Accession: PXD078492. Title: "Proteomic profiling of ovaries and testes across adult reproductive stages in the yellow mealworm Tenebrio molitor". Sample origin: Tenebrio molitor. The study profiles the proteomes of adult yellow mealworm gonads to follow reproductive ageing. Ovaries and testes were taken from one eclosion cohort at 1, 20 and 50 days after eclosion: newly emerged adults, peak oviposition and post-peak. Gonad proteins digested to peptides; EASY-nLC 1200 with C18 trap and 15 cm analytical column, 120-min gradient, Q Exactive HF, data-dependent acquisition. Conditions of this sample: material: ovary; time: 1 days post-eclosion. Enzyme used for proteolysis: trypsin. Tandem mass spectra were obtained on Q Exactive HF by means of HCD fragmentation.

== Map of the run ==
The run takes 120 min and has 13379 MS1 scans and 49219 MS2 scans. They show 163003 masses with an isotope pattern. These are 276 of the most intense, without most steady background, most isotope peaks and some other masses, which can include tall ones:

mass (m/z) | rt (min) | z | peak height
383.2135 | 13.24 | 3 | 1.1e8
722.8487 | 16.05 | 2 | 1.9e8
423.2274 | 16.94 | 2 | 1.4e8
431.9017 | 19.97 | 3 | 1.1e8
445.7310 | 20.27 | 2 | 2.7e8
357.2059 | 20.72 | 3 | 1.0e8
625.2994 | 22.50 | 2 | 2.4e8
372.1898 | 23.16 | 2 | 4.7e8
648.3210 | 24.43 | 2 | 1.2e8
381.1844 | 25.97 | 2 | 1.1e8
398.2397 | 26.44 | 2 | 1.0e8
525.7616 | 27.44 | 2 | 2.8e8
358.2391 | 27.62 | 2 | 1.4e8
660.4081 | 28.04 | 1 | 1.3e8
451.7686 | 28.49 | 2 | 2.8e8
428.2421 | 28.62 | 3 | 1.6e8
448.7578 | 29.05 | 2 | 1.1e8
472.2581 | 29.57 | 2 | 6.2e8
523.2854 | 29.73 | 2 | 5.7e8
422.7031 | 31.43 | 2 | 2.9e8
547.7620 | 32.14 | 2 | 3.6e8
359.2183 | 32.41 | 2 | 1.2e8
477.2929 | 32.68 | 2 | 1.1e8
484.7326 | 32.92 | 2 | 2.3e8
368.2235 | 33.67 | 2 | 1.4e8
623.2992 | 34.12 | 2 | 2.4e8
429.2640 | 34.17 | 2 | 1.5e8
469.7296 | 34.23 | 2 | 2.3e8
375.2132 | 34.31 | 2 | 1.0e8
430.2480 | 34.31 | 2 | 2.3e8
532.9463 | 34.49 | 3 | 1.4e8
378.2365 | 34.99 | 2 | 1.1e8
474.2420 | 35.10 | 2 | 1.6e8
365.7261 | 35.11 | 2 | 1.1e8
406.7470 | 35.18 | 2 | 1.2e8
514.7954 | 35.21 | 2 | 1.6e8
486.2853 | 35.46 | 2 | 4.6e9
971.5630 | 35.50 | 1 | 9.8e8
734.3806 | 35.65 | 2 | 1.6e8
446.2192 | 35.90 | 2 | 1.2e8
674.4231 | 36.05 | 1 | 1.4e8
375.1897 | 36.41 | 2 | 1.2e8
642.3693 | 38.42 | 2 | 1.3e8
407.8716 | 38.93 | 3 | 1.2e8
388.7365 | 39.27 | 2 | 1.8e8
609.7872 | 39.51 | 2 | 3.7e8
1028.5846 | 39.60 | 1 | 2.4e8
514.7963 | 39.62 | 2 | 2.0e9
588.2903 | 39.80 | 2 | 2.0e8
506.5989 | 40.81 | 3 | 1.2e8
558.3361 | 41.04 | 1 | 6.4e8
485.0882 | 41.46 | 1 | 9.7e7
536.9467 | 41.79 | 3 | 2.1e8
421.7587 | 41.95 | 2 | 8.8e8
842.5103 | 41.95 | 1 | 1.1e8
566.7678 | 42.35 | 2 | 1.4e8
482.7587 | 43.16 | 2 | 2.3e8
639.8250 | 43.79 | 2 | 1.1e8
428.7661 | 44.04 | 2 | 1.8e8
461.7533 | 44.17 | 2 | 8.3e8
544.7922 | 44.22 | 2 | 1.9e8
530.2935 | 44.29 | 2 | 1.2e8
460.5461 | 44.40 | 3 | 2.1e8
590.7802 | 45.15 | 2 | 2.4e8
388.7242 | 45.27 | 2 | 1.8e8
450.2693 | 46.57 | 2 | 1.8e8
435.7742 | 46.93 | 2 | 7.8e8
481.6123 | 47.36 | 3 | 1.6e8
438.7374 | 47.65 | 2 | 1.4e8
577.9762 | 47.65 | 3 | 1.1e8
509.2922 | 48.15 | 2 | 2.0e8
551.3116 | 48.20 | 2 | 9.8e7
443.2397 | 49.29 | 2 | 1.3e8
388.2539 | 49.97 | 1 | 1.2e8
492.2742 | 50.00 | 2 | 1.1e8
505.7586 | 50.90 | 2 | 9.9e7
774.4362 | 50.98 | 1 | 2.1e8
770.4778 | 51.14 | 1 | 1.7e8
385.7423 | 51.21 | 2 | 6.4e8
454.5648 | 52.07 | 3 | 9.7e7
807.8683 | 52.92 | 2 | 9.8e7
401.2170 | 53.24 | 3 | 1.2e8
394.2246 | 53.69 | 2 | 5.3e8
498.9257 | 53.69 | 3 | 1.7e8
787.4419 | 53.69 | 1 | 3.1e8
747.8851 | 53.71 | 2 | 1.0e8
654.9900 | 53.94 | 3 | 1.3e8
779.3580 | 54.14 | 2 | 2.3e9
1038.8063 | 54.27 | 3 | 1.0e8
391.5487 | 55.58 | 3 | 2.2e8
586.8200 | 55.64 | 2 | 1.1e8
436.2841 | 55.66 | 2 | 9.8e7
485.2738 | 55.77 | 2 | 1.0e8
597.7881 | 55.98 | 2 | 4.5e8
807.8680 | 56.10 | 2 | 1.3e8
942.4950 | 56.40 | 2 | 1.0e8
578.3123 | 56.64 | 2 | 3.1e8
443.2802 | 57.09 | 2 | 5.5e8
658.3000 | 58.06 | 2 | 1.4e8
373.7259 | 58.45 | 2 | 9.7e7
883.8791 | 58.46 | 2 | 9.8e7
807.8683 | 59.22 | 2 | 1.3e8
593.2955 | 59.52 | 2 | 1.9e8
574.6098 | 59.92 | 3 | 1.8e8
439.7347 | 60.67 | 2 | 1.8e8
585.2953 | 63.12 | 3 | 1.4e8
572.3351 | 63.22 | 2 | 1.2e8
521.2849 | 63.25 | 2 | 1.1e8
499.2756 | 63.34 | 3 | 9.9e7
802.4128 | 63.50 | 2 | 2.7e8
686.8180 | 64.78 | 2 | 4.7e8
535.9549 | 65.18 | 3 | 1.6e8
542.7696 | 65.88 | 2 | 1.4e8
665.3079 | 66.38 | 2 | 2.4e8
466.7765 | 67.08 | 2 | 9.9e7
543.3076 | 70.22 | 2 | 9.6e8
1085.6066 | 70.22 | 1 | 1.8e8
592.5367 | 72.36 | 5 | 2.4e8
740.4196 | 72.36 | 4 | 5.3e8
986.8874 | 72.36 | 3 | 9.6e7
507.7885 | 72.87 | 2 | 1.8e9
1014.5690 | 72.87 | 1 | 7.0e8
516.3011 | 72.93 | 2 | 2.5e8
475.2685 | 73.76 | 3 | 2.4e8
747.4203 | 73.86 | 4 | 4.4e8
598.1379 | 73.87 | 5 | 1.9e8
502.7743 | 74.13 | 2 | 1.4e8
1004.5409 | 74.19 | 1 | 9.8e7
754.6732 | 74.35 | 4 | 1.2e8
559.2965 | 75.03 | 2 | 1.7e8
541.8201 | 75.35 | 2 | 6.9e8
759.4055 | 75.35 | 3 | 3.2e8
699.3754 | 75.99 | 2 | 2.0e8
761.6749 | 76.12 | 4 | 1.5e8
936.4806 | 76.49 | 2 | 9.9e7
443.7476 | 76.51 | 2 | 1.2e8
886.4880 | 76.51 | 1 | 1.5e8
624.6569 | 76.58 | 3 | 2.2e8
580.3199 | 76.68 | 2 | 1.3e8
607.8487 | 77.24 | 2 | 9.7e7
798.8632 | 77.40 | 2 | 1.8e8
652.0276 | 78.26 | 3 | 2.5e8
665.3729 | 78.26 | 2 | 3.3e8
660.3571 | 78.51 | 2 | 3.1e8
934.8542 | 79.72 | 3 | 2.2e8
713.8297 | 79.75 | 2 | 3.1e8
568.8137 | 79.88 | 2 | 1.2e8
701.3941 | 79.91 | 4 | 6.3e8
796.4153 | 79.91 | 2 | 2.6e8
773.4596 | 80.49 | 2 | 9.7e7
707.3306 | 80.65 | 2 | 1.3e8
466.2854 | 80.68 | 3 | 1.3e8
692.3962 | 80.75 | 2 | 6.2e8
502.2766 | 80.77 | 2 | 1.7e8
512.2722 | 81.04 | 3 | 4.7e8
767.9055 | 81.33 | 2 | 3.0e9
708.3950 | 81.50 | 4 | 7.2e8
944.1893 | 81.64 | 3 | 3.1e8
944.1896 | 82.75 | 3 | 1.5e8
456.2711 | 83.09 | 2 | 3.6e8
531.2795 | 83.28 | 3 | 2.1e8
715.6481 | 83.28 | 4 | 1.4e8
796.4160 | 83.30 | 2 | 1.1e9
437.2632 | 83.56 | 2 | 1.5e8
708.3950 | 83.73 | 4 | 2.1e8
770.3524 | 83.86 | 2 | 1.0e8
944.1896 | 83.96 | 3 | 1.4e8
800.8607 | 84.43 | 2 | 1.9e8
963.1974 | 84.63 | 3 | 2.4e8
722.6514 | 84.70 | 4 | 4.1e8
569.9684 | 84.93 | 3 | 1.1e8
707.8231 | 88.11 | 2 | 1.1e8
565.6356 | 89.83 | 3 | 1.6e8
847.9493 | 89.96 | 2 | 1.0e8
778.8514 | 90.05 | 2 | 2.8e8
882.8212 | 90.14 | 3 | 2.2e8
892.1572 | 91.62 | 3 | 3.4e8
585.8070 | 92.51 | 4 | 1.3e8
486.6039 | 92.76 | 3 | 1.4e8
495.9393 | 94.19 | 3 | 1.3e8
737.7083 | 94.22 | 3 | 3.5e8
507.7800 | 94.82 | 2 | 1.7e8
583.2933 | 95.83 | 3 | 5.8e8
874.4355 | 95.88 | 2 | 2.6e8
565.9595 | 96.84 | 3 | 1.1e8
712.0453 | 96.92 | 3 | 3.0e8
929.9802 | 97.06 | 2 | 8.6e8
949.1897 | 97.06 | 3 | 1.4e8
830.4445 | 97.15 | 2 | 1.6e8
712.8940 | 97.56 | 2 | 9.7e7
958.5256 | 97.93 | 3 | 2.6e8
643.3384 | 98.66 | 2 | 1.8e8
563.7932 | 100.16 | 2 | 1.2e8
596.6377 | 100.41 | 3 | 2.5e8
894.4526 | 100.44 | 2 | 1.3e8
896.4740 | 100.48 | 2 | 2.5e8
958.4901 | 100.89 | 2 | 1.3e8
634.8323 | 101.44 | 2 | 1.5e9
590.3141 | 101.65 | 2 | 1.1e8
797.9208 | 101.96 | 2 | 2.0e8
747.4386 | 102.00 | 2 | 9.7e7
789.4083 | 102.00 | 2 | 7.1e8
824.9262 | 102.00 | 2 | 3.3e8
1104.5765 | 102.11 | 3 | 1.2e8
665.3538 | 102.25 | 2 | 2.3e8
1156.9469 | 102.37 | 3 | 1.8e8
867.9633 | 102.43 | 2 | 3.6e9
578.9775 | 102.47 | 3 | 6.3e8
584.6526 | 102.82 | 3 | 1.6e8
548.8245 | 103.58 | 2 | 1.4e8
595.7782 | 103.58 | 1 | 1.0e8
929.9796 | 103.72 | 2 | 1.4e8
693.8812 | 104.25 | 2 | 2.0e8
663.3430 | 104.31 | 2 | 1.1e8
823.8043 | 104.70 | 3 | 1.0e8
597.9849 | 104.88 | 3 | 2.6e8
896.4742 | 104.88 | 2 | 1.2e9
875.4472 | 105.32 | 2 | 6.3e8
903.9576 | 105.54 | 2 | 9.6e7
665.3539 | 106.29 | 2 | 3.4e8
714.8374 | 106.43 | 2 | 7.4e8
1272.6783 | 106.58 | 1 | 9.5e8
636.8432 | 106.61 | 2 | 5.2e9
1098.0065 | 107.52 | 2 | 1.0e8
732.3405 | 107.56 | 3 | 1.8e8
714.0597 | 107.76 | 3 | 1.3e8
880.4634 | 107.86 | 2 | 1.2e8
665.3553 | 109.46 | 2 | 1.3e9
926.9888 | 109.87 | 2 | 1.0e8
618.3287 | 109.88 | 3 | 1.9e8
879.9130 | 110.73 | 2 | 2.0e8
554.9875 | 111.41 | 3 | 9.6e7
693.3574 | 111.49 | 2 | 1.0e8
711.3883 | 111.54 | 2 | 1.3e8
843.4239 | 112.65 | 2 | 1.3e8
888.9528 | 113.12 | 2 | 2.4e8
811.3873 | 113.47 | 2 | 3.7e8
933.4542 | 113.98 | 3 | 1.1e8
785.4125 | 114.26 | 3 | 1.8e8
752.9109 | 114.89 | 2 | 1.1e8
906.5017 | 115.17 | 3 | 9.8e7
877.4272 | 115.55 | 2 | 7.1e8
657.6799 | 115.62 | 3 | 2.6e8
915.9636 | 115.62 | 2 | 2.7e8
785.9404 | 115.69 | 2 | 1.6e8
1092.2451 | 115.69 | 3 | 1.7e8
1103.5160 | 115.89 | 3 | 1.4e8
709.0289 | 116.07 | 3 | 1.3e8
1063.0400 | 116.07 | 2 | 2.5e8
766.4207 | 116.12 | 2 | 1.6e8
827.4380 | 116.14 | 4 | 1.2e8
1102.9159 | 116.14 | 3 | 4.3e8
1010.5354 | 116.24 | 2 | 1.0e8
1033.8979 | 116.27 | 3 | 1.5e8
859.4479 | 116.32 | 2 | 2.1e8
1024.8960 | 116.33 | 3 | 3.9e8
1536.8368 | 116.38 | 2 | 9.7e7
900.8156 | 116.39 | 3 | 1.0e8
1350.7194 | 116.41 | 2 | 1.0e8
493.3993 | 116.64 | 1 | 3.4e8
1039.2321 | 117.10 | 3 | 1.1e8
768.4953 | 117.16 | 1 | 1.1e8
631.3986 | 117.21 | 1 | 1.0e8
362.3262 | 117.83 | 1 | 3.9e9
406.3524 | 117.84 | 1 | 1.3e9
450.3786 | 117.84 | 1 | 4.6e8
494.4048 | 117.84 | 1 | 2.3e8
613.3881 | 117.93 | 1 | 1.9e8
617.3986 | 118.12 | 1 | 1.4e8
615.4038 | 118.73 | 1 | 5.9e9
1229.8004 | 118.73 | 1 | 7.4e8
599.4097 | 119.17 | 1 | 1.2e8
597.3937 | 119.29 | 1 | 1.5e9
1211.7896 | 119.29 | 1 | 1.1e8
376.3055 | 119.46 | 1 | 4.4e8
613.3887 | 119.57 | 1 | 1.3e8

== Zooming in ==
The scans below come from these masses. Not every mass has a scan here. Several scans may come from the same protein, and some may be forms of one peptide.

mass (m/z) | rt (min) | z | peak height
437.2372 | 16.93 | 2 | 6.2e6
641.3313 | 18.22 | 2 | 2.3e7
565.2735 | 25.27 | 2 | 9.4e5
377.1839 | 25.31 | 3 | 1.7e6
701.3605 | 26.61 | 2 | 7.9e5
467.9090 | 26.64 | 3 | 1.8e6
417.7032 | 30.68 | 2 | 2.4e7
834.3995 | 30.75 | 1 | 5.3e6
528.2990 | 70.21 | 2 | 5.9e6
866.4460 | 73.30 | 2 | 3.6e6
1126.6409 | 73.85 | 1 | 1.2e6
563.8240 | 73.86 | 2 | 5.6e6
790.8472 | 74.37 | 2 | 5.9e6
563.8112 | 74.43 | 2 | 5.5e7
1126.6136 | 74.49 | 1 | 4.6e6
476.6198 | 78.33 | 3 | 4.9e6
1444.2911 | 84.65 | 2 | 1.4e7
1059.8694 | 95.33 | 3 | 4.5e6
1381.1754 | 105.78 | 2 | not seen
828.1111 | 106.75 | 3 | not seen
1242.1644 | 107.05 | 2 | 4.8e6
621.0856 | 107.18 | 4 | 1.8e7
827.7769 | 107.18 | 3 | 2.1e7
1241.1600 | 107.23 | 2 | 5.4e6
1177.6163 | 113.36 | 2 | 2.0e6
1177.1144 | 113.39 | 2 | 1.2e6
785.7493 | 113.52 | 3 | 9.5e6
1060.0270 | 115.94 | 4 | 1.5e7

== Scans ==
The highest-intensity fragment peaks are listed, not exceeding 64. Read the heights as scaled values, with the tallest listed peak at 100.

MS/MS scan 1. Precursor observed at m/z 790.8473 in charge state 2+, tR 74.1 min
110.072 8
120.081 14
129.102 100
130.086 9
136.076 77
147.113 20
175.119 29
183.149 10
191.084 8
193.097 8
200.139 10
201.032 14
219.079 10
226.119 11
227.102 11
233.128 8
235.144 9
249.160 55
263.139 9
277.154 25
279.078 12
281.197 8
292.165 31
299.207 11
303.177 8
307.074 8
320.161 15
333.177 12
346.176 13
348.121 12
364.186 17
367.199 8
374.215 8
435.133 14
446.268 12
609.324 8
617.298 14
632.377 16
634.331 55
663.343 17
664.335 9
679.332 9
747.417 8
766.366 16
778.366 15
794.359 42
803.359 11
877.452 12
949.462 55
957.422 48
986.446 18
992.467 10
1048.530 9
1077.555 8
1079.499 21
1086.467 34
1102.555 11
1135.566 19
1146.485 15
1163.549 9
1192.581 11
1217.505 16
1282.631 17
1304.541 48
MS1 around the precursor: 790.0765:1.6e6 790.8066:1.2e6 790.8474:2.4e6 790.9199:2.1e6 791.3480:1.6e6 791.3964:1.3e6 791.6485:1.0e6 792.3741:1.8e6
First choice: LYSMEYC[Carbamidomethyl]PYAQR (prob. 0.99)
Annotation:
* 136.076 = Imm-Y
* 175.119 = y1
* 191.084 = int SM-CO
* 219.079 = int SM
* 249.160 = a2
* 277.154 = b2
* 303.177 = y2
* 346.176 = b3-H2O
* 348.121 = int SME
* 364.186 = b3
* 374.215 = y3
* 617.298 = y5-NH3
* 634.331 = y5
* 794.359 = y6
* 957.422 = y7
* 1086.467 = y8
* 1217.505 = y9
* 1304.541 = y10
Likely interfering peptide: KAVFSVPNEYLADK (2+), giving y1 147.113, b2 200.139, b3 299.207, y3 333.177, y5 609.324, b6 632.377, y8 949.462, y9 1048.530, y10 1135.566, y11 1282.631

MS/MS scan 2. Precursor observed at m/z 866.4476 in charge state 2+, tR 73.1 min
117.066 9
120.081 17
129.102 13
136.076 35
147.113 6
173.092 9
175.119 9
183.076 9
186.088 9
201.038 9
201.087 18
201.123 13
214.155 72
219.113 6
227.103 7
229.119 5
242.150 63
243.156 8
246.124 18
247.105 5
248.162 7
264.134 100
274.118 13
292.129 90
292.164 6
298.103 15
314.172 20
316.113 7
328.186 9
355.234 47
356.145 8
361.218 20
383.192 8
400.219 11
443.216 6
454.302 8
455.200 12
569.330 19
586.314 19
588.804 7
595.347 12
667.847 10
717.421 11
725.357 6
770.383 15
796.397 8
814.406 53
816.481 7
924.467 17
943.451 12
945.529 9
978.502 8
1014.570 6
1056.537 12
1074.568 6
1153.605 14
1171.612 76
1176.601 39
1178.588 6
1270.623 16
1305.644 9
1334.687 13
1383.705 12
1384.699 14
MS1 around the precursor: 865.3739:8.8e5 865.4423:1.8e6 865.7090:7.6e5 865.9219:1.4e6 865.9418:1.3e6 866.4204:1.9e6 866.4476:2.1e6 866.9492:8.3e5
First choice: AEIIEPTGPVGTTYQR (prob. 0.90)
Annotation:
* 136.076 = Imm-Y
* 173.092 = a2
* 175.119 = y1
* 183.076 = b2-H2O
* 201.087 = b2
* 314.172 = b3
* 588.804 = y11 2+
* 725.357 = y6
* 978.502 = y9
* 1176.601 = y11
* 1305.644 = y12

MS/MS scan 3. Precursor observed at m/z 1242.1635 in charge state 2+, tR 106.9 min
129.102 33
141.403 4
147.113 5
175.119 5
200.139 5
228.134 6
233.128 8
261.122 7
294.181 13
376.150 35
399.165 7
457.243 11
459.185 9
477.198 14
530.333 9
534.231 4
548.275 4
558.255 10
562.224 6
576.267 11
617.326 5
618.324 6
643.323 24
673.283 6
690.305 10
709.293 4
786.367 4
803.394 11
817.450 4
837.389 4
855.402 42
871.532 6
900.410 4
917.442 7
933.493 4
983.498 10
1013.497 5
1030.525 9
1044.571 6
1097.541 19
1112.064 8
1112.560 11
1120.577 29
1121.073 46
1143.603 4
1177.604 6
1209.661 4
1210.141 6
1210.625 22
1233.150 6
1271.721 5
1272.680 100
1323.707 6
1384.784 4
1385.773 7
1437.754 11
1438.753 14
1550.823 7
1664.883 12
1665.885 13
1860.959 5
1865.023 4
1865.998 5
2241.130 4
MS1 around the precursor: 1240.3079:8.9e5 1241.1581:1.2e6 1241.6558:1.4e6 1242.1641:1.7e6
First choice: KIPYDTVNLN[Deamidated]LINKPDWYFK selected as M+1 (prob. 0.45); else KIPYDTVN[Deamidated]LNLINKPDWYFK selected as M+1 (prob. 0.40)
Annotation (best match):
* 129.102 = y1-H2O
* 147.113 = y1
* 200.139 = int NL-CO
* 228.134 = int NL
* 233.128 = int PY-CO
* 261.122 = int PY
* 294.181 = y2
* 376.150 = int PYD
* 399.165 = int PDW
* 457.243 = y3
* 477.198 = int PYDT
* 576.267 = int PYDTV
* 617.326 = b5
* 618.324 = b5 iso1
* 643.323 = y4
* 690.305 = int PYDTVN
* 709.293 = int PDWYF
* 817.450 = b7
* 837.389 = y6-H2O
* 855.402 = y6
* 933.493 = y15 2+
* 983.498 = y7
* 1044.571 = b9
* 1097.541 = y8
* 1112.064 = y18-H2O 2+
* 1112.560 = y18-NH3 2+
* 1121.073 = y18 2+
* 1177.604 = y19 2+
* 1210.625 = y9
* 1233.150 = parent-NH3 2+
* 1272.680 = b11
* 1323.707 = y10
* 1385.773 = b12
* 1438.753 = y11
* 1665.885 = y13
* 1865.998 = y15
* 2241.130 = y18

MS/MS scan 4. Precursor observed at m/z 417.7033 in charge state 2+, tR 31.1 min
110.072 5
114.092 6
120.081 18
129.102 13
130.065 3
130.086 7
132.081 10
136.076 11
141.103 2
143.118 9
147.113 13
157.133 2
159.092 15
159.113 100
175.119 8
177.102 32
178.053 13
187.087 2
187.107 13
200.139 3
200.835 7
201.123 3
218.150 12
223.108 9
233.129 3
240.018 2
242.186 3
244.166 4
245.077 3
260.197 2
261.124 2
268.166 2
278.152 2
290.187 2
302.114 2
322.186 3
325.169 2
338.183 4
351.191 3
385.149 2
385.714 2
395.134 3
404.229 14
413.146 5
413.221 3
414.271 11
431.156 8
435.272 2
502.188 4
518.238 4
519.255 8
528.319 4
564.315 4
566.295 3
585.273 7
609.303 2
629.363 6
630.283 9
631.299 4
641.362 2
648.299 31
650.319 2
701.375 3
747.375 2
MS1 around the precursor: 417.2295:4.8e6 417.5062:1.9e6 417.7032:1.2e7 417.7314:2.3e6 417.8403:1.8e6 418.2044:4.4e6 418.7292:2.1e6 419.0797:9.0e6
First choice: SVEDWAK (prob. 0.99)
Annotation:
* 129.102 = y1-H2O
* 130.086 = y1-NH3
* 147.113 = y1
* 159.092 = Imm-W
* 159.113 = a2
* 187.107 = b2
* 200.139 = y2-H2O
* 201.123 = y2-NH3
* 218.150 = y2
* 245.077 = int ED
* 302.114 = int DW
* 404.229 = y3
* 413.146 = int EDW-H2O
* 431.156 = int EDW
* 519.255 = y4
* 630.283 = y5-H2O
* 648.299 = y5

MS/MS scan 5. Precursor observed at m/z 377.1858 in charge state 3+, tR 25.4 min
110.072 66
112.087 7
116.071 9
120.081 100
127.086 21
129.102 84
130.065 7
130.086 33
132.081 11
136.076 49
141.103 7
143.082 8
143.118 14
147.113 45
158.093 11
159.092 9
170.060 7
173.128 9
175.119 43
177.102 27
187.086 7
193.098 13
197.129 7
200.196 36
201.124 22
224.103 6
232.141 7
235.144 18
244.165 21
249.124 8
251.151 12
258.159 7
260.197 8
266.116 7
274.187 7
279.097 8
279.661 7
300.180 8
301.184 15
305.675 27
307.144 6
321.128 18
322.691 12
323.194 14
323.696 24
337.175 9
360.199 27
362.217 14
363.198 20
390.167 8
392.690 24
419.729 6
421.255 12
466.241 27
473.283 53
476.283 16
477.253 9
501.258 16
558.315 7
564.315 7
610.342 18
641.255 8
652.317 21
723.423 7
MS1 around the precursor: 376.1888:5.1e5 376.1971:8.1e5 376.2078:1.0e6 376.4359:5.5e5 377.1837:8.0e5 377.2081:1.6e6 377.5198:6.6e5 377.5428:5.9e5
First choice: NNVEDHFVR (prob. 0.98)
Annotation:
* 110.072 = Imm-H
* 112.087 = Imm-R-NH3
* 120.081 = Imm-F
* 158.093 = y1-NH3
* 175.119 = y1
* 274.187 = y2
* 279.661 = y4 2+
* 337.175 = y5 2+
* 392.690 = y6-H2O 2+
* 421.255 = y3
* 558.315 = y4
Likely interfering peptide: KYDLHLQGR (3+), giving y2 232.141, y3 360.199, y4 473.283, y5 610.342, y6 723.423

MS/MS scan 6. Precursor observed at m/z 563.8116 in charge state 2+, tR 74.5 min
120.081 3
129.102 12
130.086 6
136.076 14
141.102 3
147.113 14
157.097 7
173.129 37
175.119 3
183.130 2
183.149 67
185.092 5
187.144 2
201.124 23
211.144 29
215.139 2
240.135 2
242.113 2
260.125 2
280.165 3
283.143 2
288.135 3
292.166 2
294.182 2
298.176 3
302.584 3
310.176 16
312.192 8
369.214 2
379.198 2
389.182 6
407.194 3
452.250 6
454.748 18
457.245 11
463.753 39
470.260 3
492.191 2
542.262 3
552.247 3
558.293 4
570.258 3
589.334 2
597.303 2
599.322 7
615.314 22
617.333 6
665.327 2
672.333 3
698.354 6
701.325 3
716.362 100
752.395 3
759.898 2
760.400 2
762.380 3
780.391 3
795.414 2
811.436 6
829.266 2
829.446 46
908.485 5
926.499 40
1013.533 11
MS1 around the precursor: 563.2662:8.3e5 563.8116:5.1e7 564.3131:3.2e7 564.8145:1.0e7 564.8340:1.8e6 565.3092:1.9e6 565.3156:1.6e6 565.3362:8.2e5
First choice: ISPLTGTFYK (prob. 0.99)
Annotation:
* 120.081 = Imm-F
* 129.102 = y1-H2O
* 130.086 = y1-NH3
* 136.076 = Imm-Y
* 147.113 = y1
* 157.097 = int SP-CO
* 173.129 = a2
* 183.149 = int PL-CO
* 185.092 = int SP
* 187.144 = int LT-CO
* 201.124 = b2
* 211.144 = int PL
* 215.139 = int LT
* 242.113 = int TGT-H2O
* 260.125 = int TGT
* 280.165 = b3-H2O
* 292.166 = y2-H2O
* 294.182 = int PLT-H2O
* 298.176 = b3
* 310.176 = y2
* 312.192 = int PLT
* 369.214 = int PLTG
* 407.194 = int TGTF
* 454.748 = y8-H2O 2+
* 457.245 = y3
* 463.753 = y8 2+
* 470.260 = int PLTGT
* 558.293 = y4
* 597.303 = y5-H2O
* 615.314 = y5
* 617.333 = int PLTGTF
* 698.354 = y6-H2O
* 716.362 = y6
* 811.436 = y7-H2O
* 829.446 = y7
* 908.485 = y8-H2O
* 926.499 = y8
* 1013.533 = y9

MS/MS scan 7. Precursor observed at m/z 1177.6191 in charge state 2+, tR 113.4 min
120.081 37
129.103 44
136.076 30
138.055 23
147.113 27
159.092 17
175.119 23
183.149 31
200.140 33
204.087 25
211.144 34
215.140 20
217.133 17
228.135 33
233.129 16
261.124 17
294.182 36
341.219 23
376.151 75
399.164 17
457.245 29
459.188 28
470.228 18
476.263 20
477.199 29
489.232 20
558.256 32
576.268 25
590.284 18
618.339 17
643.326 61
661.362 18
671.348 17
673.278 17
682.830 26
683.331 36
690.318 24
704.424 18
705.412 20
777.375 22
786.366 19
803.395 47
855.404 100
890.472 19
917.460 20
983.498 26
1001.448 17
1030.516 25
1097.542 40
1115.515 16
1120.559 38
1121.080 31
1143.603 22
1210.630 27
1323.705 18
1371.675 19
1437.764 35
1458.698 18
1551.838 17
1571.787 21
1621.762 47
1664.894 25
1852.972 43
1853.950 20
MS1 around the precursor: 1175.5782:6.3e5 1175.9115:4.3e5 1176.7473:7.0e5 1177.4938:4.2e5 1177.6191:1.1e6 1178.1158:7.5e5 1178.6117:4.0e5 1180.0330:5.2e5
First choice: IPYDTVNLNLINKPDWYFK selected as M+1 (prob. 0.99)
Annotation:
* 120.081 = Imm-F
* 129.103 = y1-H2O
* 136.076 = Imm-Y
* 147.113 = y1
* 159.092 = Imm-W
* 183.149 = a2
* 200.140 = int NL-CO
* 211.144 = b2
* 228.135 = int NL
* 233.129 = int PY-CO
* 261.124 = int PY
* 294.182 = y2
* 341.219 = int LNL
* 376.151 = int PYD
* 399.164 = int PDW
* 457.245 = y3
* 477.199 = int PYDT
* 489.232 = b4
* 576.268 = int PYDTV
* 590.284 = b5
* 643.326 = y4
* 671.348 = b6-H2O
* 786.366 = b7-NH3
* 803.395 = b7
* 855.404 = y6
* 983.498 = y7
* 1030.516 = b9
* 1097.542 = y8
* 1120.559 = y18 2+
* 1143.603 = b10
* 1210.630 = y9
* 1323.705 = y10
* 1437.764 = y11
* 1664.894 = y13

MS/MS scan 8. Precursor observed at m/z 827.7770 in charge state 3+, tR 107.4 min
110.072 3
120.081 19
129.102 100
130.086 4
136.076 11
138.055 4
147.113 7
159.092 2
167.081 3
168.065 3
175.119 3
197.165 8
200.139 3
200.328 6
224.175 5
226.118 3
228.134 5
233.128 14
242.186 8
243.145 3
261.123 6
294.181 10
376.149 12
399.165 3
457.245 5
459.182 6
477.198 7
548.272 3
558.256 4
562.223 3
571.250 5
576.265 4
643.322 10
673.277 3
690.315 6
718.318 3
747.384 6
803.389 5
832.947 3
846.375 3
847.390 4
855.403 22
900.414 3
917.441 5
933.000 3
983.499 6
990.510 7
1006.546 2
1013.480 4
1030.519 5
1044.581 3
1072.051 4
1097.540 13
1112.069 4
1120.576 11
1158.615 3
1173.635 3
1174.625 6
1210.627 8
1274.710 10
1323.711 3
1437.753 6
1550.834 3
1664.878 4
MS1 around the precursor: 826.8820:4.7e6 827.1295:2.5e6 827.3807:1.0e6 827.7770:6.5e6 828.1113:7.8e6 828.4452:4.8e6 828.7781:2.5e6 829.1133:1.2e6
First choice: KIPYDTVNLNLINKPDWYFK (prob. 0.99)
Annotation:
* 120.081 = Imm-F
* 129.102 = y1-H2O
* 130.086 = y1-NH3
* 136.076 = Imm-Y
* 147.113 = y1
* 159.092 = Imm-W
* 200.139 = int NL-CO
* 224.175 = b2-H2O
* 228.134 = int NL
* 233.128 = int PY-CO
* 242.186 = b2
* 243.145 = b4-NH3 2+
* 261.123 = int PY
* 294.181 = y2
* 376.149 = int PYD
* 399.165 = int PDW
* 457.245 = y3
* 477.198 = int PYDT
* 576.265 = int PYDTV
* 643.322 = y4
* 747.384 = y18 3+
* 832.947 = y13 2+
* 855.403 = y6
* 933.000 = y15 2+
* 983.499 = y7
* 990.510 = y16 2+
* 1044.581 = b9
* 1072.051 = y17 2+
* 1097.540 = y8
* 1112.069 = y18-NH3 2+
* 1120.576 = y18 2+
* 1158.615 = b10
* 1210.627 = y9
* 1323.711 = y10
* 1437.753 = y11
* 1550.834 = y12
* 1664.878 = y13

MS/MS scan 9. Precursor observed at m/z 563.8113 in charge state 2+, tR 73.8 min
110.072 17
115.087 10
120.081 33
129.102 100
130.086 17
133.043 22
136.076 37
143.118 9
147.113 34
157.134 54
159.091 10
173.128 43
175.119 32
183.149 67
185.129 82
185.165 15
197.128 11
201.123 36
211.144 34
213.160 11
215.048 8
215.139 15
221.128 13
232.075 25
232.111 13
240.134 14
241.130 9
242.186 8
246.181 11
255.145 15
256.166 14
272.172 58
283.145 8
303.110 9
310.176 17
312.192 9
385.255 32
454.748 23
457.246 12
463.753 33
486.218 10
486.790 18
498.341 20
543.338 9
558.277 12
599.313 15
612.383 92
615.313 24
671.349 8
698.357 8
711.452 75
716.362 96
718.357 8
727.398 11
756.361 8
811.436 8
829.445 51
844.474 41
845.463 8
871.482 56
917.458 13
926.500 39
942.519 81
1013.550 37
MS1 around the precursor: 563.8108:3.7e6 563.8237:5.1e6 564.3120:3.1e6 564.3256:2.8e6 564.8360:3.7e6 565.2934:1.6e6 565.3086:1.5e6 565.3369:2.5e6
Same precursor as scan 6. Shared peaks include that scan's y1, y2, y3, y5, y6, y7, y8 and y8 2+.
First choice: ISPLTGTFYK (prob. 0.99)
Annotation:
* 120.081 = Imm-F
* 129.102 = y1-H2O
* 130.086 = y1-NH3
* 136.076 = Imm-Y
* 147.113 = y1
* 173.128 = a2
* 201.123 = b2
* 310.176 = y2
* 312.192 = int PLT
* 454.748 = y8-H2O 2+
* 457.246 = y3
* 463.753 = y8 2+
* 615.313 = y5
* 698.357 = y6-H2O
* 716.362 = y6
* 811.436 = y7-H2O
* 829.445 = y7
* 926.500 = y8
Likely interfering peptide: LAAC[Carbamidomethyl]VNIIPR (2+), giving y1 175.119, b2 185.129, b3 256.166, y2 272.172, y3 385.255, y4 498.341, y5 612.383, y6 711.452, y7 871.482, y8 942.519, y9 1013.550

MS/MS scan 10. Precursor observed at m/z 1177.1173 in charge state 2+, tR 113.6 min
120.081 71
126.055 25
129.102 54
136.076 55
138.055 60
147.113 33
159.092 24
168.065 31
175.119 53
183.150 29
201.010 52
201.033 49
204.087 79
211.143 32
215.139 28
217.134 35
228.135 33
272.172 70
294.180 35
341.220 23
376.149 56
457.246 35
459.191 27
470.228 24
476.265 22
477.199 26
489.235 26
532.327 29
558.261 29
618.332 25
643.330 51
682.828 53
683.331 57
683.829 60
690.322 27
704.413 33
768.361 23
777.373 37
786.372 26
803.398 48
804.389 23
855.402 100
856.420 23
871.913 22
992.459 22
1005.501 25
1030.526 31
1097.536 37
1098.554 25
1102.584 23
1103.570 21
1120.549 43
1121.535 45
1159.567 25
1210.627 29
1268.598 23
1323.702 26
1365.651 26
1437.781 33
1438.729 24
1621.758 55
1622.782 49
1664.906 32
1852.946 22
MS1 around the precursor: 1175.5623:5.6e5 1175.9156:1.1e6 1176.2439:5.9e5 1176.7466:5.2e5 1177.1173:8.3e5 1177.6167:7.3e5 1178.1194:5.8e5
Against scan 8, this peptide measures about 128.09 Da lighter. Shared peaks include that scan's y2, y3, y4, y6, y8, y9, y10 and y13. Moved by the same mass: scan 8's b10 to 1030.526 (b9 here).
First choice: IPYDTVNLNLINKPDWYFK (prob. 0.99)
Annotation:
* 120.081 = Imm-F
* 129.102 = y1-H2O
* 136.076 = Imm-Y
* 147.113 = y1
* 159.092 = Imm-W
* 183.150 = a2
* 211.143 = b2
* 294.180 = y2
* 341.220 = int LNL
* 376.149 = int PYD
* 457.246 = y3
* 477.199 = int PYDT
* 489.235 = b4
* 643.330 = y4
* 786.372 = b7-NH3
* 803.398 = b7
* 855.402 = y6
* 1030.526 = b9
* 1097.536 = y8
* 1210.627 = y9
* 1323.702 = y10
* 1664.906 = y13

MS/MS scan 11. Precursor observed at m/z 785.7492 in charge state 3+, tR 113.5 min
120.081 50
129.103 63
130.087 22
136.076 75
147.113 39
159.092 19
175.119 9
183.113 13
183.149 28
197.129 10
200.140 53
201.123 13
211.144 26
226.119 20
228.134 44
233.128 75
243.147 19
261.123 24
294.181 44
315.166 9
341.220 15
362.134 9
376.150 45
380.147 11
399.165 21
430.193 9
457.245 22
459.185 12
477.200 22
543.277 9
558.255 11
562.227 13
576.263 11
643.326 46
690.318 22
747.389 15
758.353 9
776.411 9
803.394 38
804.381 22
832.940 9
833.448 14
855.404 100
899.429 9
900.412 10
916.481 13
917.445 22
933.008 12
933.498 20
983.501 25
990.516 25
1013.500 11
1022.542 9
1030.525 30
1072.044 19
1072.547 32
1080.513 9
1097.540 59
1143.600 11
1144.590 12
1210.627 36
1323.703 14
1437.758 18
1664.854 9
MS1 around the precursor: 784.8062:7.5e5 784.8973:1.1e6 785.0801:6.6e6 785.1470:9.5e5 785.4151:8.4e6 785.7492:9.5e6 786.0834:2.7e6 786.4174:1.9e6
First choice: IPYDTVNLNLINKPDWYFK selected as M+2 (prob. 0.99)
Annotation:
* 120.081 = Imm-F
* 129.103 = y1-H2O
* 130.087 = y1-NH3
* 136.076 = Imm-Y
* 147.113 = y1
* 159.092 = Imm-W
* 183.113 = int TV-H2O
* 183.149 = a2
* 200.140 = int NL-CO
* 201.123 = int TV
* 211.144 = b2
* 228.134 = int NL
* 233.128 = int PY-CO
* 243.147 = int NK
* 261.123 = int PY
* 294.181 = y2
* 315.166 = int TVN
* 341.220 = int LNL
* 362.134 = int YDT-H2O
* 376.150 = int PYD
* 380.147 = int YDT
* 399.165 = int PDW
* 430.193 = int DTVN
* 457.245 = y3
* 477.200 = int PYDT
* 562.227 = int PDWY
* 576.263 = int PYDTV
* 643.326 = y4
* 747.389 = y18 3+
* 758.353 = y5
* 803.394 = b7
* 832.940 = y13 2+
* 833.448 = y13 2+ iso1
* 855.404 = y6
* 916.481 = b8
* 933.008 = y15 2+
* 983.501 = y7
* 990.516 = y16 2+
* 1013.500 = b9-NH3
* 1030.525 = b9
* 1072.044 = y17 2+
* 1072.547 = y17 2+ iso1
* 1080.513 = y8-NH3
* 1097.540 = y8
* 1143.600 = b10
* 1210.627 = y9
* 1323.703 = y10
* 1437.758 = y11

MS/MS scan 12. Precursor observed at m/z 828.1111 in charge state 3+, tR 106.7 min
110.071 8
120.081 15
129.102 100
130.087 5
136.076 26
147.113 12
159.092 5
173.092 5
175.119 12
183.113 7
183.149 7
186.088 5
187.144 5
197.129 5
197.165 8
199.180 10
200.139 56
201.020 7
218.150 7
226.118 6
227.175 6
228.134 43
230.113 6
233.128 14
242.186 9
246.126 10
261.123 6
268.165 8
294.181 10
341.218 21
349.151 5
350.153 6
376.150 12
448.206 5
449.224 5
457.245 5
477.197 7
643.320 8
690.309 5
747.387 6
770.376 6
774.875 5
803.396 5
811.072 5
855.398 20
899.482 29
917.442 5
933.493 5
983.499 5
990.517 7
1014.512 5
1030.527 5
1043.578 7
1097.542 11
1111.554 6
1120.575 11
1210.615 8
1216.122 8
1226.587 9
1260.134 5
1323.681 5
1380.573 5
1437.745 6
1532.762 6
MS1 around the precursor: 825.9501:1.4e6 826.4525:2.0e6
First choice: KIPYDTVNLNLINKPDWYFK selected as M+1 (prob. 0.99)
Annotation:
* 120.081 = Imm-F
* 129.102 = y1-H2O
* 130.087 = y1-NH3
* 136.076 = Imm-Y
* 147.113 = y1
* 159.092 = Imm-W
* 242.186 = b2
* 294.181 = y2
* 341.218 = int LNL
* 376.150 = int PYD
* 457.245 = y3
* 477.197 = int PYDT
* 643.320 = y4
* 690.309 = int PYDTVN
* 747.387 = y18 3+
* 855.398 = y6
* 983.499 = y7
* 990.517 = y16 2+
* 1097.542 = y8
* 1111.554 = y18-H2O 2+
* 1120.575 = y18 2+
* 1210.615 = y9
* 1437.745 = y11

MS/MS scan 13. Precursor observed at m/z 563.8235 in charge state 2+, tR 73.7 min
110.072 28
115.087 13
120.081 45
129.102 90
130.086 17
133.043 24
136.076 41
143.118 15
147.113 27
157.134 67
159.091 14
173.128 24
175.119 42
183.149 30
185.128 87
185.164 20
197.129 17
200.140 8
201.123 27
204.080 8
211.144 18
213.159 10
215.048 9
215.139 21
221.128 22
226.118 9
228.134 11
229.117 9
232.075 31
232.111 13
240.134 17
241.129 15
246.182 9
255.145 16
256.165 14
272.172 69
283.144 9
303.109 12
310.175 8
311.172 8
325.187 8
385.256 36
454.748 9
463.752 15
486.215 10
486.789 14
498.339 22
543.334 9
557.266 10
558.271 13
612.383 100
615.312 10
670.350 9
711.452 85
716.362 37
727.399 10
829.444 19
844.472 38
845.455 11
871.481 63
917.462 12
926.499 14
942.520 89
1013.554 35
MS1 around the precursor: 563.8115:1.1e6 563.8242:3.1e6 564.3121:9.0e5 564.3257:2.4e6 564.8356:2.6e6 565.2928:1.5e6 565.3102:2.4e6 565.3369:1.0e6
First choice: LAAC[Carbamidomethyl]VNIIPR (prob. 0.99)
Annotation:
* 133.043 = Imm-C(cam)
* 157.134 = a2
* 175.119 = y1
* 183.149 = int IP-CO
* 185.128 = b2
* 200.140 = int NI-CO
* 204.080 = int AC[Carbamidomethyl]-CO
* 211.144 = int IP
* 228.134 = int NI
* 232.075 = int AC[Carbamidomethyl]
* 255.145 = y2-NH3
* 256.165 = b3
* 272.172 = y2
* 385.256 = y3
* 498.339 = y4
* 612.383 = y5
* 711.452 = y6
* 871.481 = y7
* 942.520 = y8
* 1013.554 = y9
Likely interfering peptide: ISPLTGTFYK (2+), giving y1 147.113, b2 201.123, y2 310.175, y5 615.312, y6 716.362, y7 829.444, y8 926.499

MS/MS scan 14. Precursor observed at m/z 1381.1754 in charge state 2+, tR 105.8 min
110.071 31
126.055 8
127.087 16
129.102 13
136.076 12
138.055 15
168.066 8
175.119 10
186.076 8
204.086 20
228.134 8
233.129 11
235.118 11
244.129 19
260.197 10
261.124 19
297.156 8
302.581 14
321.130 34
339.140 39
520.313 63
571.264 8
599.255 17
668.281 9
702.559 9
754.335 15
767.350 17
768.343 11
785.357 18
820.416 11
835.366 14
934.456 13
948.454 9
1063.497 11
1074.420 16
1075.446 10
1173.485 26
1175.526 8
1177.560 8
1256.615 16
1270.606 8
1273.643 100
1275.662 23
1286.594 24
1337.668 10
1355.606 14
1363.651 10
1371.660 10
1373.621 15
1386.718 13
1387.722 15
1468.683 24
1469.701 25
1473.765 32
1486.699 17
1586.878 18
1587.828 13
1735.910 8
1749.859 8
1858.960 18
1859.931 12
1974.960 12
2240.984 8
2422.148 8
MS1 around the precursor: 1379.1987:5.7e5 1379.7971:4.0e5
First choice: SNHPYSVC[Carbamidomethyl]EVISLPIENGNEPYLK selected as M+2 (prob. 0.99)
Annotation:
* 110.071 = Imm-H
* 129.102 = y1-H2O
* 136.076 = Imm-Y
* 233.129 = int PY-CO
* 235.118 = int HP
* 260.197 = y2
* 261.124 = int PY
* 321.130 = b3-H2O
* 339.140 = b3
* 520.313 = y4
* 571.264 = a5
* 599.255 = b5
* 668.281 = b6-H2O
* 767.350 = b7-H2O
* 768.343 = b7-NH3
* 785.357 = b7
* 820.416 = y7
* 934.456 = y8
* 1063.497 = y9
* 1074.420 = b9
* 1173.485 = b10
* 1256.615 = y11-NH3
* 1270.606 = y22-H2O 2+
* 1273.643 = y11
* 1286.594 = b11
* 1355.606 = b12-H2O
* 1371.660 = parent-NH3 2+
* 1373.621 = b12
* 1386.718 = y12
* 1387.722 = y12 iso1
* 1468.683 = b13-H2O
* 1469.701 = b13-NH3
* 1473.765 = y13
* 1486.699 = b13
* 1974.960 = y17

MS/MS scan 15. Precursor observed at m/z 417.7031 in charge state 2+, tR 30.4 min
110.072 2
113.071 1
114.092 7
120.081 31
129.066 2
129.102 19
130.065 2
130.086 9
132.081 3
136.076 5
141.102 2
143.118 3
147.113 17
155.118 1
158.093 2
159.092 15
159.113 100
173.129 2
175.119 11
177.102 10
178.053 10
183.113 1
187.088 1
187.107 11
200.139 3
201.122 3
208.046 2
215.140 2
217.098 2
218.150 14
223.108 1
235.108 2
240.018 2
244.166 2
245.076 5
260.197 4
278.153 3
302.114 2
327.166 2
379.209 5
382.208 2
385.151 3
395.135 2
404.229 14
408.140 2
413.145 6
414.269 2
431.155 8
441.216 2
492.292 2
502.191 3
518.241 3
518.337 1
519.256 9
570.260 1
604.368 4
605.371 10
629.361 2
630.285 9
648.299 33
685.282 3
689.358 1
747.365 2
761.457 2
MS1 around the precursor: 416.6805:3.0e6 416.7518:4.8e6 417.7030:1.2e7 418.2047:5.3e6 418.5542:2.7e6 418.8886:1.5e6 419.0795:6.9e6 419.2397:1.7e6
The same precursor as scan 4. Recurring here: scan 4's b2, y1, y2, y3, y4 and y5.
First choice: SVEDWAK (prob. 0.99)
Annotation:
* 129.102 = y1-H2O
* 130.086 = y1-NH3
* 147.113 = y1
* 159.092 = Imm-W
* 159.113 = a2
* 187.107 = b2
* 200.139 = y2-H2O
* 201.122 = y2-NH3
* 218.150 = y2
* 245.076 = int ED
* 302.114 = int DW
* 404.229 = y3
* 413.145 = int EDW-H2O
* 431.155 = int EDW
* 502.191 = int EDWA
* 519.256 = y4
* 630.285 = y5-H2O
* 648.299 = y5
* 747.365 = y6

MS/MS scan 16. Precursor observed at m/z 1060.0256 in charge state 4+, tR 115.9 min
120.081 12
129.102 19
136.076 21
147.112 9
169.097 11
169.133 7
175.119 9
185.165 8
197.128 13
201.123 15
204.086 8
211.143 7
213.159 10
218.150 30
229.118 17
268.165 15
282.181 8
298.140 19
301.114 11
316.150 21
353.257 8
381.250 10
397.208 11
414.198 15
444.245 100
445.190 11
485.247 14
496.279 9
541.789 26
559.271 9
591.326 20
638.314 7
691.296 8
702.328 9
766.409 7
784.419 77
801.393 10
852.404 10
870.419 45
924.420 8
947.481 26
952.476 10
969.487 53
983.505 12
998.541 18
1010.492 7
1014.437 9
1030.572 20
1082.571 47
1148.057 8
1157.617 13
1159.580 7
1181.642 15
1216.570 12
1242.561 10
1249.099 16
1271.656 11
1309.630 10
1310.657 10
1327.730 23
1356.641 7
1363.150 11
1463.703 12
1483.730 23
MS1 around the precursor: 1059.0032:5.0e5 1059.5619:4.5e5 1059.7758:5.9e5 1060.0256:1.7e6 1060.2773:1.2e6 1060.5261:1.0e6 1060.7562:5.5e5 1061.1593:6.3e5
First choice: VPAIDTGSEVLVESLDISDYLDEKYPDNPLYPKDPEAK selected as M+2 (prob. 0.95)
Annotation:
* 129.102 = y1-H2O
* 136.076 = Imm-Y
* 147.112 = y1
* 169.097 = int PA
* 169.133 = a2
* 185.165 = int VL-CO
* 197.128 = b2
* 201.123 = y2-NH3
* 211.143 = int PL
* 213.159 = int VL
* 218.150 = y2
* 229.118 = int ID
* 268.165 = b3
* 282.181 = int PAI
* 298.140 = int PEA
* 316.150 = int SEV
* 353.257 = a4
* 381.250 = b4
* 397.208 = int PAID
* 444.245 = y4
* 445.190 = int ESLD
* 496.279 = b5
* 559.271 = y5
* 638.314 = int PKDPEA
* 766.409 = y7-H2O
* 784.419 = y7
* 852.404 = b9-H2O
* 870.419 = b9
* 947.481 = y8
* 952.476 = y16 2+
* 969.487 = b10
* 1010.492 = y36 4+
* 1082.571 = b11
* 1148.057 = y19 2+
* 1157.617 = y10
* 1181.642 = b12
* 1249.099 = y21 2+
* 1271.656 = y11
* 1363.150 = y23 2+
* 1483.730 = y13

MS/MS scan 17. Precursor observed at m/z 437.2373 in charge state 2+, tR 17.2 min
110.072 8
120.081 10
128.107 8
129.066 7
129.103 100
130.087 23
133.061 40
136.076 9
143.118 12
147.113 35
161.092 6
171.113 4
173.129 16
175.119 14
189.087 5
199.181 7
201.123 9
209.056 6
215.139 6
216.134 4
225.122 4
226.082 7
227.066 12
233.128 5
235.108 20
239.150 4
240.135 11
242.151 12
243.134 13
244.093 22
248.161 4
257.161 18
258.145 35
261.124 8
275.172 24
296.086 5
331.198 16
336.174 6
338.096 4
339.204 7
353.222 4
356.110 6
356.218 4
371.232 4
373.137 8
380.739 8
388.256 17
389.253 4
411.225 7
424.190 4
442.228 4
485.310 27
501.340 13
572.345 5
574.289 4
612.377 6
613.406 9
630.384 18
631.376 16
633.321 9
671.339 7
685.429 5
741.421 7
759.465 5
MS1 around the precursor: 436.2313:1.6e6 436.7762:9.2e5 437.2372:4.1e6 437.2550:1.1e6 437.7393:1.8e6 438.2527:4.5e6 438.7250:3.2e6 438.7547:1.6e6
First choice: DQELIQK (prob. 0.99)
Annotation:
* 129.103 = y1-H2O
* 130.087 = y1-NH3
* 147.113 = y1
* 226.082 = b2-H2O
* 227.066 = b2-NH3
* 244.093 = b2
* 257.161 = y2-H2O
* 258.145 = y2-NH3
* 275.172 = y2
* 356.110 = b3-NH3
* 356.218 = int ELI
* 371.232 = y3-NH3
* 373.137 = b3
* 388.256 = y3
* 501.340 = y4
* 612.377 = y5-H2O
* 630.384 = y5
* 741.421 = y6-NH3

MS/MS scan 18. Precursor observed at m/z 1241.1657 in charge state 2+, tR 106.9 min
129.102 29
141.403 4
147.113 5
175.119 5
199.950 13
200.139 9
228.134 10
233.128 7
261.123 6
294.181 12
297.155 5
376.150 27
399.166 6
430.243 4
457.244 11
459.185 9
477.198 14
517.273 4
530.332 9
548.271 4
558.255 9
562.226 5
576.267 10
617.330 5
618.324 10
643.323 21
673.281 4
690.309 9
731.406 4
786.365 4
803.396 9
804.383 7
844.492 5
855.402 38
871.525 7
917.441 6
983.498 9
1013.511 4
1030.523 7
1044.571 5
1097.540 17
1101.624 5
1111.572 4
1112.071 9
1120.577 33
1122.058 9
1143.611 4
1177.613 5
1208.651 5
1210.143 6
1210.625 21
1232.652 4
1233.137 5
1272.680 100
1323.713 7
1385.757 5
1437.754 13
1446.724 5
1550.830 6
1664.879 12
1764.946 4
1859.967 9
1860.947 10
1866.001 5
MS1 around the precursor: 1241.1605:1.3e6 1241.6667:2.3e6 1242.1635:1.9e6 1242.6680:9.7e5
The same neutral mass as scan 8, at another charge and at about the same time. Shared peaks include scan 8's y7, y8, y9, y10, y11, y12, y13 and y18 2+.
First choice: KIPYDTVNLNLINKPDWYFK (prob. 0.99)
Annotation:
* 129.102 = y1-H2O
* 147.113 = y1
* 294.181 = y2
* 376.150 = int PYD
* 399.166 = int PDW
* 457.244 = y3
* 477.198 = int PYDT
* 562.226 = int PDWY
* 576.267 = int PYDTV
* 617.330 = b5
* 643.323 = y4
* 690.309 = int PYDTVN
* 855.402 = y6
* 983.498 = y7
* 1044.571 = b9
* 1097.540 = y8
* 1111.572 = y18-H2O 2+
* 1112.071 = y18-H2O 2+ iso1
* 1120.577 = y18 2+
* 1210.625 = y9
* 1232.652 = parent-NH3 2+
* 1323.713 = y10
* 1437.754 = y11
* 1550.830 = y12
* 1664.879 = y13

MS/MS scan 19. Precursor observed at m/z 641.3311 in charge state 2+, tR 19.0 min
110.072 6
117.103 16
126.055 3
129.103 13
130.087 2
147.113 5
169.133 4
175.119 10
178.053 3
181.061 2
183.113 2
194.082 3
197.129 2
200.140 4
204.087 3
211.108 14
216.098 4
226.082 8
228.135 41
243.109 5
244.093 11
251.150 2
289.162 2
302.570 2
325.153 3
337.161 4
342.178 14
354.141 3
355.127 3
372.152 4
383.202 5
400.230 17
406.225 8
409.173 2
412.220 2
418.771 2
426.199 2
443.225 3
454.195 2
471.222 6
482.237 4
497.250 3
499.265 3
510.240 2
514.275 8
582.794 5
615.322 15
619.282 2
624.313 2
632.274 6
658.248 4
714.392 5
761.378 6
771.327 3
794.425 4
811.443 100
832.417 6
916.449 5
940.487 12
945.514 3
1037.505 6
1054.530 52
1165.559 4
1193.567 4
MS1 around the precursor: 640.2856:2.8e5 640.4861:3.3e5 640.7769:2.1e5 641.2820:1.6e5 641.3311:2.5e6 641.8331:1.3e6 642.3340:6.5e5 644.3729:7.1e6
First choice: unknown

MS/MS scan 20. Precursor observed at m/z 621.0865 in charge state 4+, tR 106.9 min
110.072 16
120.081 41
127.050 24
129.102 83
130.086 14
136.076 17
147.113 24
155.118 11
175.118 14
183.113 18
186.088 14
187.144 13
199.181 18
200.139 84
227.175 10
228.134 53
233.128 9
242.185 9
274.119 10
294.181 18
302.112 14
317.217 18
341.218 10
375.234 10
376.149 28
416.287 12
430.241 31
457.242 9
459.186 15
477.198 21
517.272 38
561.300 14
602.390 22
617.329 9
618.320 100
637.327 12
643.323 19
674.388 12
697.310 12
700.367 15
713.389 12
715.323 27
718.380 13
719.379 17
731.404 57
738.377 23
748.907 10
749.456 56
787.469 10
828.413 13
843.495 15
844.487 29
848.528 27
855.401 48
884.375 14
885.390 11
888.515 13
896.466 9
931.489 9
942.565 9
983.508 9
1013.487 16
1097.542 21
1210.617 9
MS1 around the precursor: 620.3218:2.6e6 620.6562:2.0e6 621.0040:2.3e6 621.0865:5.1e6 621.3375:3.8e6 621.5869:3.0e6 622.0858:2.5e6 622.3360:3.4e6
The same neutral mass as scan 18, in a different charge state and at about the same time. The peaks in common include scan 18's y1, y2, y3, y4, y6, y7, y8 and y9.
First choice: KIPYDTVNLNLINKPDWYFK (prob. 0.99)
Annotation:
* 120.081 = Imm-F
* 129.102 = y1-H2O
* 130.086 = y1-NH3
* 136.076 = Imm-Y
* 147.113 = y1
* 242.185 = b2
* 294.181 = y2
* 341.218 = int LNL
* 376.149 = int PYD
* 457.242 = y3
* 477.198 = int PYDT
* 617.329 = b5
* 643.323 = y4
* 700.367 = b6-H2O
* 718.380 = b6
* 719.379 = y11 2+
* 855.401 = y6
* 931.489 = b8
* 983.508 = y7
* 1097.542 = y8
* 1210.617 = y9
Likely interfering peptide: NISVNDDGSILITSPTGR (3+), giving y1 175.118, b2 228.134, y4 430.241, y5 517.272, y6 618.320, y7 731.404, y8 844.487

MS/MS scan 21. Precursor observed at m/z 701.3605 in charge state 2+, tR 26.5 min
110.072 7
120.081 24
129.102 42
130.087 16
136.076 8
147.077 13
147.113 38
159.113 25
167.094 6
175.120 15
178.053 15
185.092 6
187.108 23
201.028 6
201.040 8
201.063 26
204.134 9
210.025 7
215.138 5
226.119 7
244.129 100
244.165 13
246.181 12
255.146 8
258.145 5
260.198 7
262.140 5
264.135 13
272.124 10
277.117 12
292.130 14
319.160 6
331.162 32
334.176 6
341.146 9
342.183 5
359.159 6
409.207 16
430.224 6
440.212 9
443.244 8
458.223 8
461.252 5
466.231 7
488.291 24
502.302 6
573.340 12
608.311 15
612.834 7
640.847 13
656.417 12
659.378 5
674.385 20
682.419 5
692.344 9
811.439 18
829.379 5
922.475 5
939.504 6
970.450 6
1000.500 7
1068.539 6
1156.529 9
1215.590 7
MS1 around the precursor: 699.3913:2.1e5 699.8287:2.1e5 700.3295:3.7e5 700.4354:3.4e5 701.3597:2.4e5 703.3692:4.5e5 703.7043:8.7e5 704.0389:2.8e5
First choice: SVFEQHTAAGQVK (prob. 0.99)
Annotation:
* 110.072 = Imm-H
* 120.081 = Imm-F
* 129.102 = y1-H2O
* 130.087 = y1-NH3
* 147.113 = y1
* 159.113 = a2
* 187.108 = b2
* 226.119 = int TAA-H2O
* 244.129 = int TAA
* 246.181 = y2
* 334.176 = b3
* 461.252 = y9-H2O 2+
* 502.302 = y5
* 573.340 = y6
* 608.311 = y11 2+
* 674.385 = y7
* 692.344 = parent-H2O 2+
* 811.439 = y8
* 829.379 = b7
* 922.475 = y9-NH3
* 939.504 = y9
* 1068.539 = y10
* 1156.529 = b11
* 1215.590 = y11

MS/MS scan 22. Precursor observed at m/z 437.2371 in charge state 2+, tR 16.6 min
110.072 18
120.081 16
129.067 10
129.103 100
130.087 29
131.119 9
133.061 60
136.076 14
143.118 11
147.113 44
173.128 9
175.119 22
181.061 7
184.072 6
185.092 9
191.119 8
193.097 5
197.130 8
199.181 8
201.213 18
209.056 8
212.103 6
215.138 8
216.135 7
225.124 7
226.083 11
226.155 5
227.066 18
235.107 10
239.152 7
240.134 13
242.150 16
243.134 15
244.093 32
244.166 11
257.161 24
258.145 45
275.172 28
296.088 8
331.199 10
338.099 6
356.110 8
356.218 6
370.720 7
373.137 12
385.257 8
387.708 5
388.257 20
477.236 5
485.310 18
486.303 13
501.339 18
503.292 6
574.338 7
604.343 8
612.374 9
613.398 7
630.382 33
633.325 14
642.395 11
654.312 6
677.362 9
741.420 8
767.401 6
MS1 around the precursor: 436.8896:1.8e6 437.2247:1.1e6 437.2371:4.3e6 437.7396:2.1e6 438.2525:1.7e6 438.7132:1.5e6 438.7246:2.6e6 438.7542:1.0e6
Same precursor as scan 17. Shared peaks include scan 17's b2, b3, y1, y2, y3, y4 and y5.
First choice: DQELIQK (prob. 0.98)
Annotation:
* 129.103 = y1-H2O
* 130.087 = y1-NH3
* 147.113 = y1
* 226.083 = b2-H2O
* 227.066 = b2-NH3
* 244.093 = b2
* 257.161 = y2-H2O
* 258.145 = y2-NH3
* 275.172 = y2
* 356.110 = b3-NH3
* 356.218 = int ELI
* 370.720 = y6-H2O 2+
* 373.137 = b3
* 388.257 = y3
* 501.339 = y4
* 612.374 = y5-H2O
* 630.382 = y5
* 741.420 = y6-NH3

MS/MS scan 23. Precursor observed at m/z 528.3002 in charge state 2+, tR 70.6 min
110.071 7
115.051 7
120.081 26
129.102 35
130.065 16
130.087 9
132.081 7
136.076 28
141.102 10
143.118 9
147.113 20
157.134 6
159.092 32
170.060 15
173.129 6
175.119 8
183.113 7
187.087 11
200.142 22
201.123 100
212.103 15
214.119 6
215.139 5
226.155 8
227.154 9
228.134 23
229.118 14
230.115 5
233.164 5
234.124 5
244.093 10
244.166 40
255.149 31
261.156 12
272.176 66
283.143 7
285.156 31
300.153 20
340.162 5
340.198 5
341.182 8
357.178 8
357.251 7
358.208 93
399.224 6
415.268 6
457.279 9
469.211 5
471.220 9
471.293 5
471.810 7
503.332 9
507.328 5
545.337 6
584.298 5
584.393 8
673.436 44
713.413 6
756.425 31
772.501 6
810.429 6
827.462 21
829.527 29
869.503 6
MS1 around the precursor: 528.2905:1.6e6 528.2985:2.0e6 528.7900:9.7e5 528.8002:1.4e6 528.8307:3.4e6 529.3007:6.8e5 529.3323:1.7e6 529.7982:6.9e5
First choice: WIGEIVPNK (prob. 0.99)
Annotation:
* 129.102 = y1-H2O
* 130.087 = y1-NH3
* 147.113 = y1
* 159.092 = Imm-W
* 261.156 = y2
* 272.176 = a2
* 300.153 = int IGE
* 340.198 = y3-H2O
* 341.182 = y3-NH3
* 358.208 = y3
* 399.224 = int GEIV
* 457.279 = y4
* 756.425 = y7
* 869.503 = y8

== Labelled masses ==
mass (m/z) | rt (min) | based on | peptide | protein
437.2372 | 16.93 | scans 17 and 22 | DQELIQK | 2-(3-amino-3-carboxypropyl)histidine synthase subunit 1 (A0A8J6L7H7)
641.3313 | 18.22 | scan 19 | unknown | -
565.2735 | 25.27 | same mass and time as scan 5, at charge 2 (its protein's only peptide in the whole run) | NNVEDHFVR | Vacuolar protein sorting-associated protein 35 (A0A8J6L8K1) (rests on one peptide)
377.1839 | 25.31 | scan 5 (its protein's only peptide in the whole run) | NNVEDHFVR | Vacuolar protein sorting-associated protein 35 (A0A8J6L8K1) (rests on one peptide)
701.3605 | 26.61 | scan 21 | SVFEQHTAAGQVK | Drebrin-like protein (A0A8J6LDV0)
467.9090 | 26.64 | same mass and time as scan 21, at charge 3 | SVFEQHTAAGQVK | Drebrin-like protein (A0A8J6LDV0)
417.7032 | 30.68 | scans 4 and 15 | SVEDWAK | 2-(3-amino-3-carboxypropyl)histidine synthase subunit 1 (A0A8J6L7H7)
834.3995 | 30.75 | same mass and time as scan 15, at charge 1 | SVEDWAK | 2-(3-amino-3-carboxypropyl)histidine synthase subunit 1 (A0A8J6L7H7)
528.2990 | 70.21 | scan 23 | WIGEIVPNK | Uncharacterized protein (A0A8J6HIV6)
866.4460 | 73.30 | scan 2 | AEIIEPTGPVGTTYQR | Drebrin-like protein (A0A8J6LDV0)
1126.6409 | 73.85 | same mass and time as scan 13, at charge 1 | LAAC[Carbamidomethyl]VNIIPR | Uncharacterized protein (A0A8J6HIV6)
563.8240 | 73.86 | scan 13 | LAAC[Carbamidomethyl]VNIIPR | Uncharacterized protein (A0A8J6HIV6)
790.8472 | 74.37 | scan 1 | LYSMEYC[Carbamidomethyl]PYAQR | 2-(3-amino-3-carboxypropyl)histidine synthase subunit 1 (A0A8J6L7H7)
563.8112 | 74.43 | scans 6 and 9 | ISPLTGTFYK | 2-(3-amino-3-carboxypropyl)histidine synthase subunit 1 (A0A8J6L7H7)
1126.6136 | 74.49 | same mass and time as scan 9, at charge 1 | ISPLTGTFYK | 2-(3-amino-3-carboxypropyl)histidine synthase subunit 1 (A0A8J6L7H7)
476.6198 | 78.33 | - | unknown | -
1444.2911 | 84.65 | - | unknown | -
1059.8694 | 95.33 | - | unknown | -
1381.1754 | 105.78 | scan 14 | SNHPYSVC[Carbamidomethyl]EVISLPIENGNEPYLK selected as M+2 | Uncharacterized protein (A0A8J6HIV6)
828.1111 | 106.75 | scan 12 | KIPYDTVNLNLINKPDWYFK selected as M+1 | 2-(3-amino-3-carboxypropyl)histidine synthase subunit 1 (A0A8J6L7H7)
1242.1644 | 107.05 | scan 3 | KIPYDTVNLN[Deamidated]LINKPDWYFK selected as M+1 (uncertain) | 2-(3-amino-3-carboxypropyl)histidine synthase subunit 1 (A0A8J6L7H7)
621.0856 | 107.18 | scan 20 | KIPYDTVNLNLINKPDWYFK | 2-(3-amino-3-carboxypropyl)histidine synthase subunit 1 (A0A8J6L7H7)
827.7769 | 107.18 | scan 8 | KIPYDTVNLNLINKPDWYFK | 2-(3-amino-3-carboxypropyl)histidine synthase subunit 1 (A0A8J6L7H7)
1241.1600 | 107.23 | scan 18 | KIPYDTVNLNLINKPDWYFK | 2-(3-amino-3-carboxypropyl)histidine synthase subunit 1 (A0A8J6L7H7)
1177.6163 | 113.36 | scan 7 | IPYDTVNLNLINKPDWYFK selected as M+1 | 2-(3-amino-3-carboxypropyl)histidine synthase subunit 1 (A0A8J6L7H7)
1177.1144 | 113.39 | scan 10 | IPYDTVNLNLINKPDWYFK | 2-(3-amino-3-carboxypropyl)histidine synthase subunit 1 (A0A8J6L7H7)
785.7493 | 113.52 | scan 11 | IPYDTVNLNLINKPDWYFK selected as M+2 | 2-(3-amino-3-carboxypropyl)histidine synthase subunit 1 (A0A8J6L7H7)
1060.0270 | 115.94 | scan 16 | VPAIDTGSEVLVESLDISDYLDEKYPDNPLYPKDPEAK selected as M+2 | 2-(3-amino-3-carboxypropyl)histidine synthase subunit 1 (A0A8J6L7H7)

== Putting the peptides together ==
- Scans 1, 3, 4, 6, 7, 8, 9, 10, 11, 12, 15, 16, 17, 18, 20 and 22: 7 peptides of 2-(3-amino-3-carboxypropyl)histidine synthase subunit 1 (GEV33_009815, A0A8J6L7H7). These scans cover residues 2463-2474, 2483-2502, 2509-2546, 2549-2565 and 2574-2580 of its 3483 residues.
- Scans 2 and 21: 2 peptides of Drebrin-like protein (GEV33_006663, A0A8J6LDV0). These scans cover residues 146-161 and 286-298 of its 500 residues.
- Scans 13, 14 and 23: 3 peptides of Uncharacterized protein (GEV33_007618, A0A8J6HIV6). These scans cover residues 485-494 and 531-563 of its 563 residues.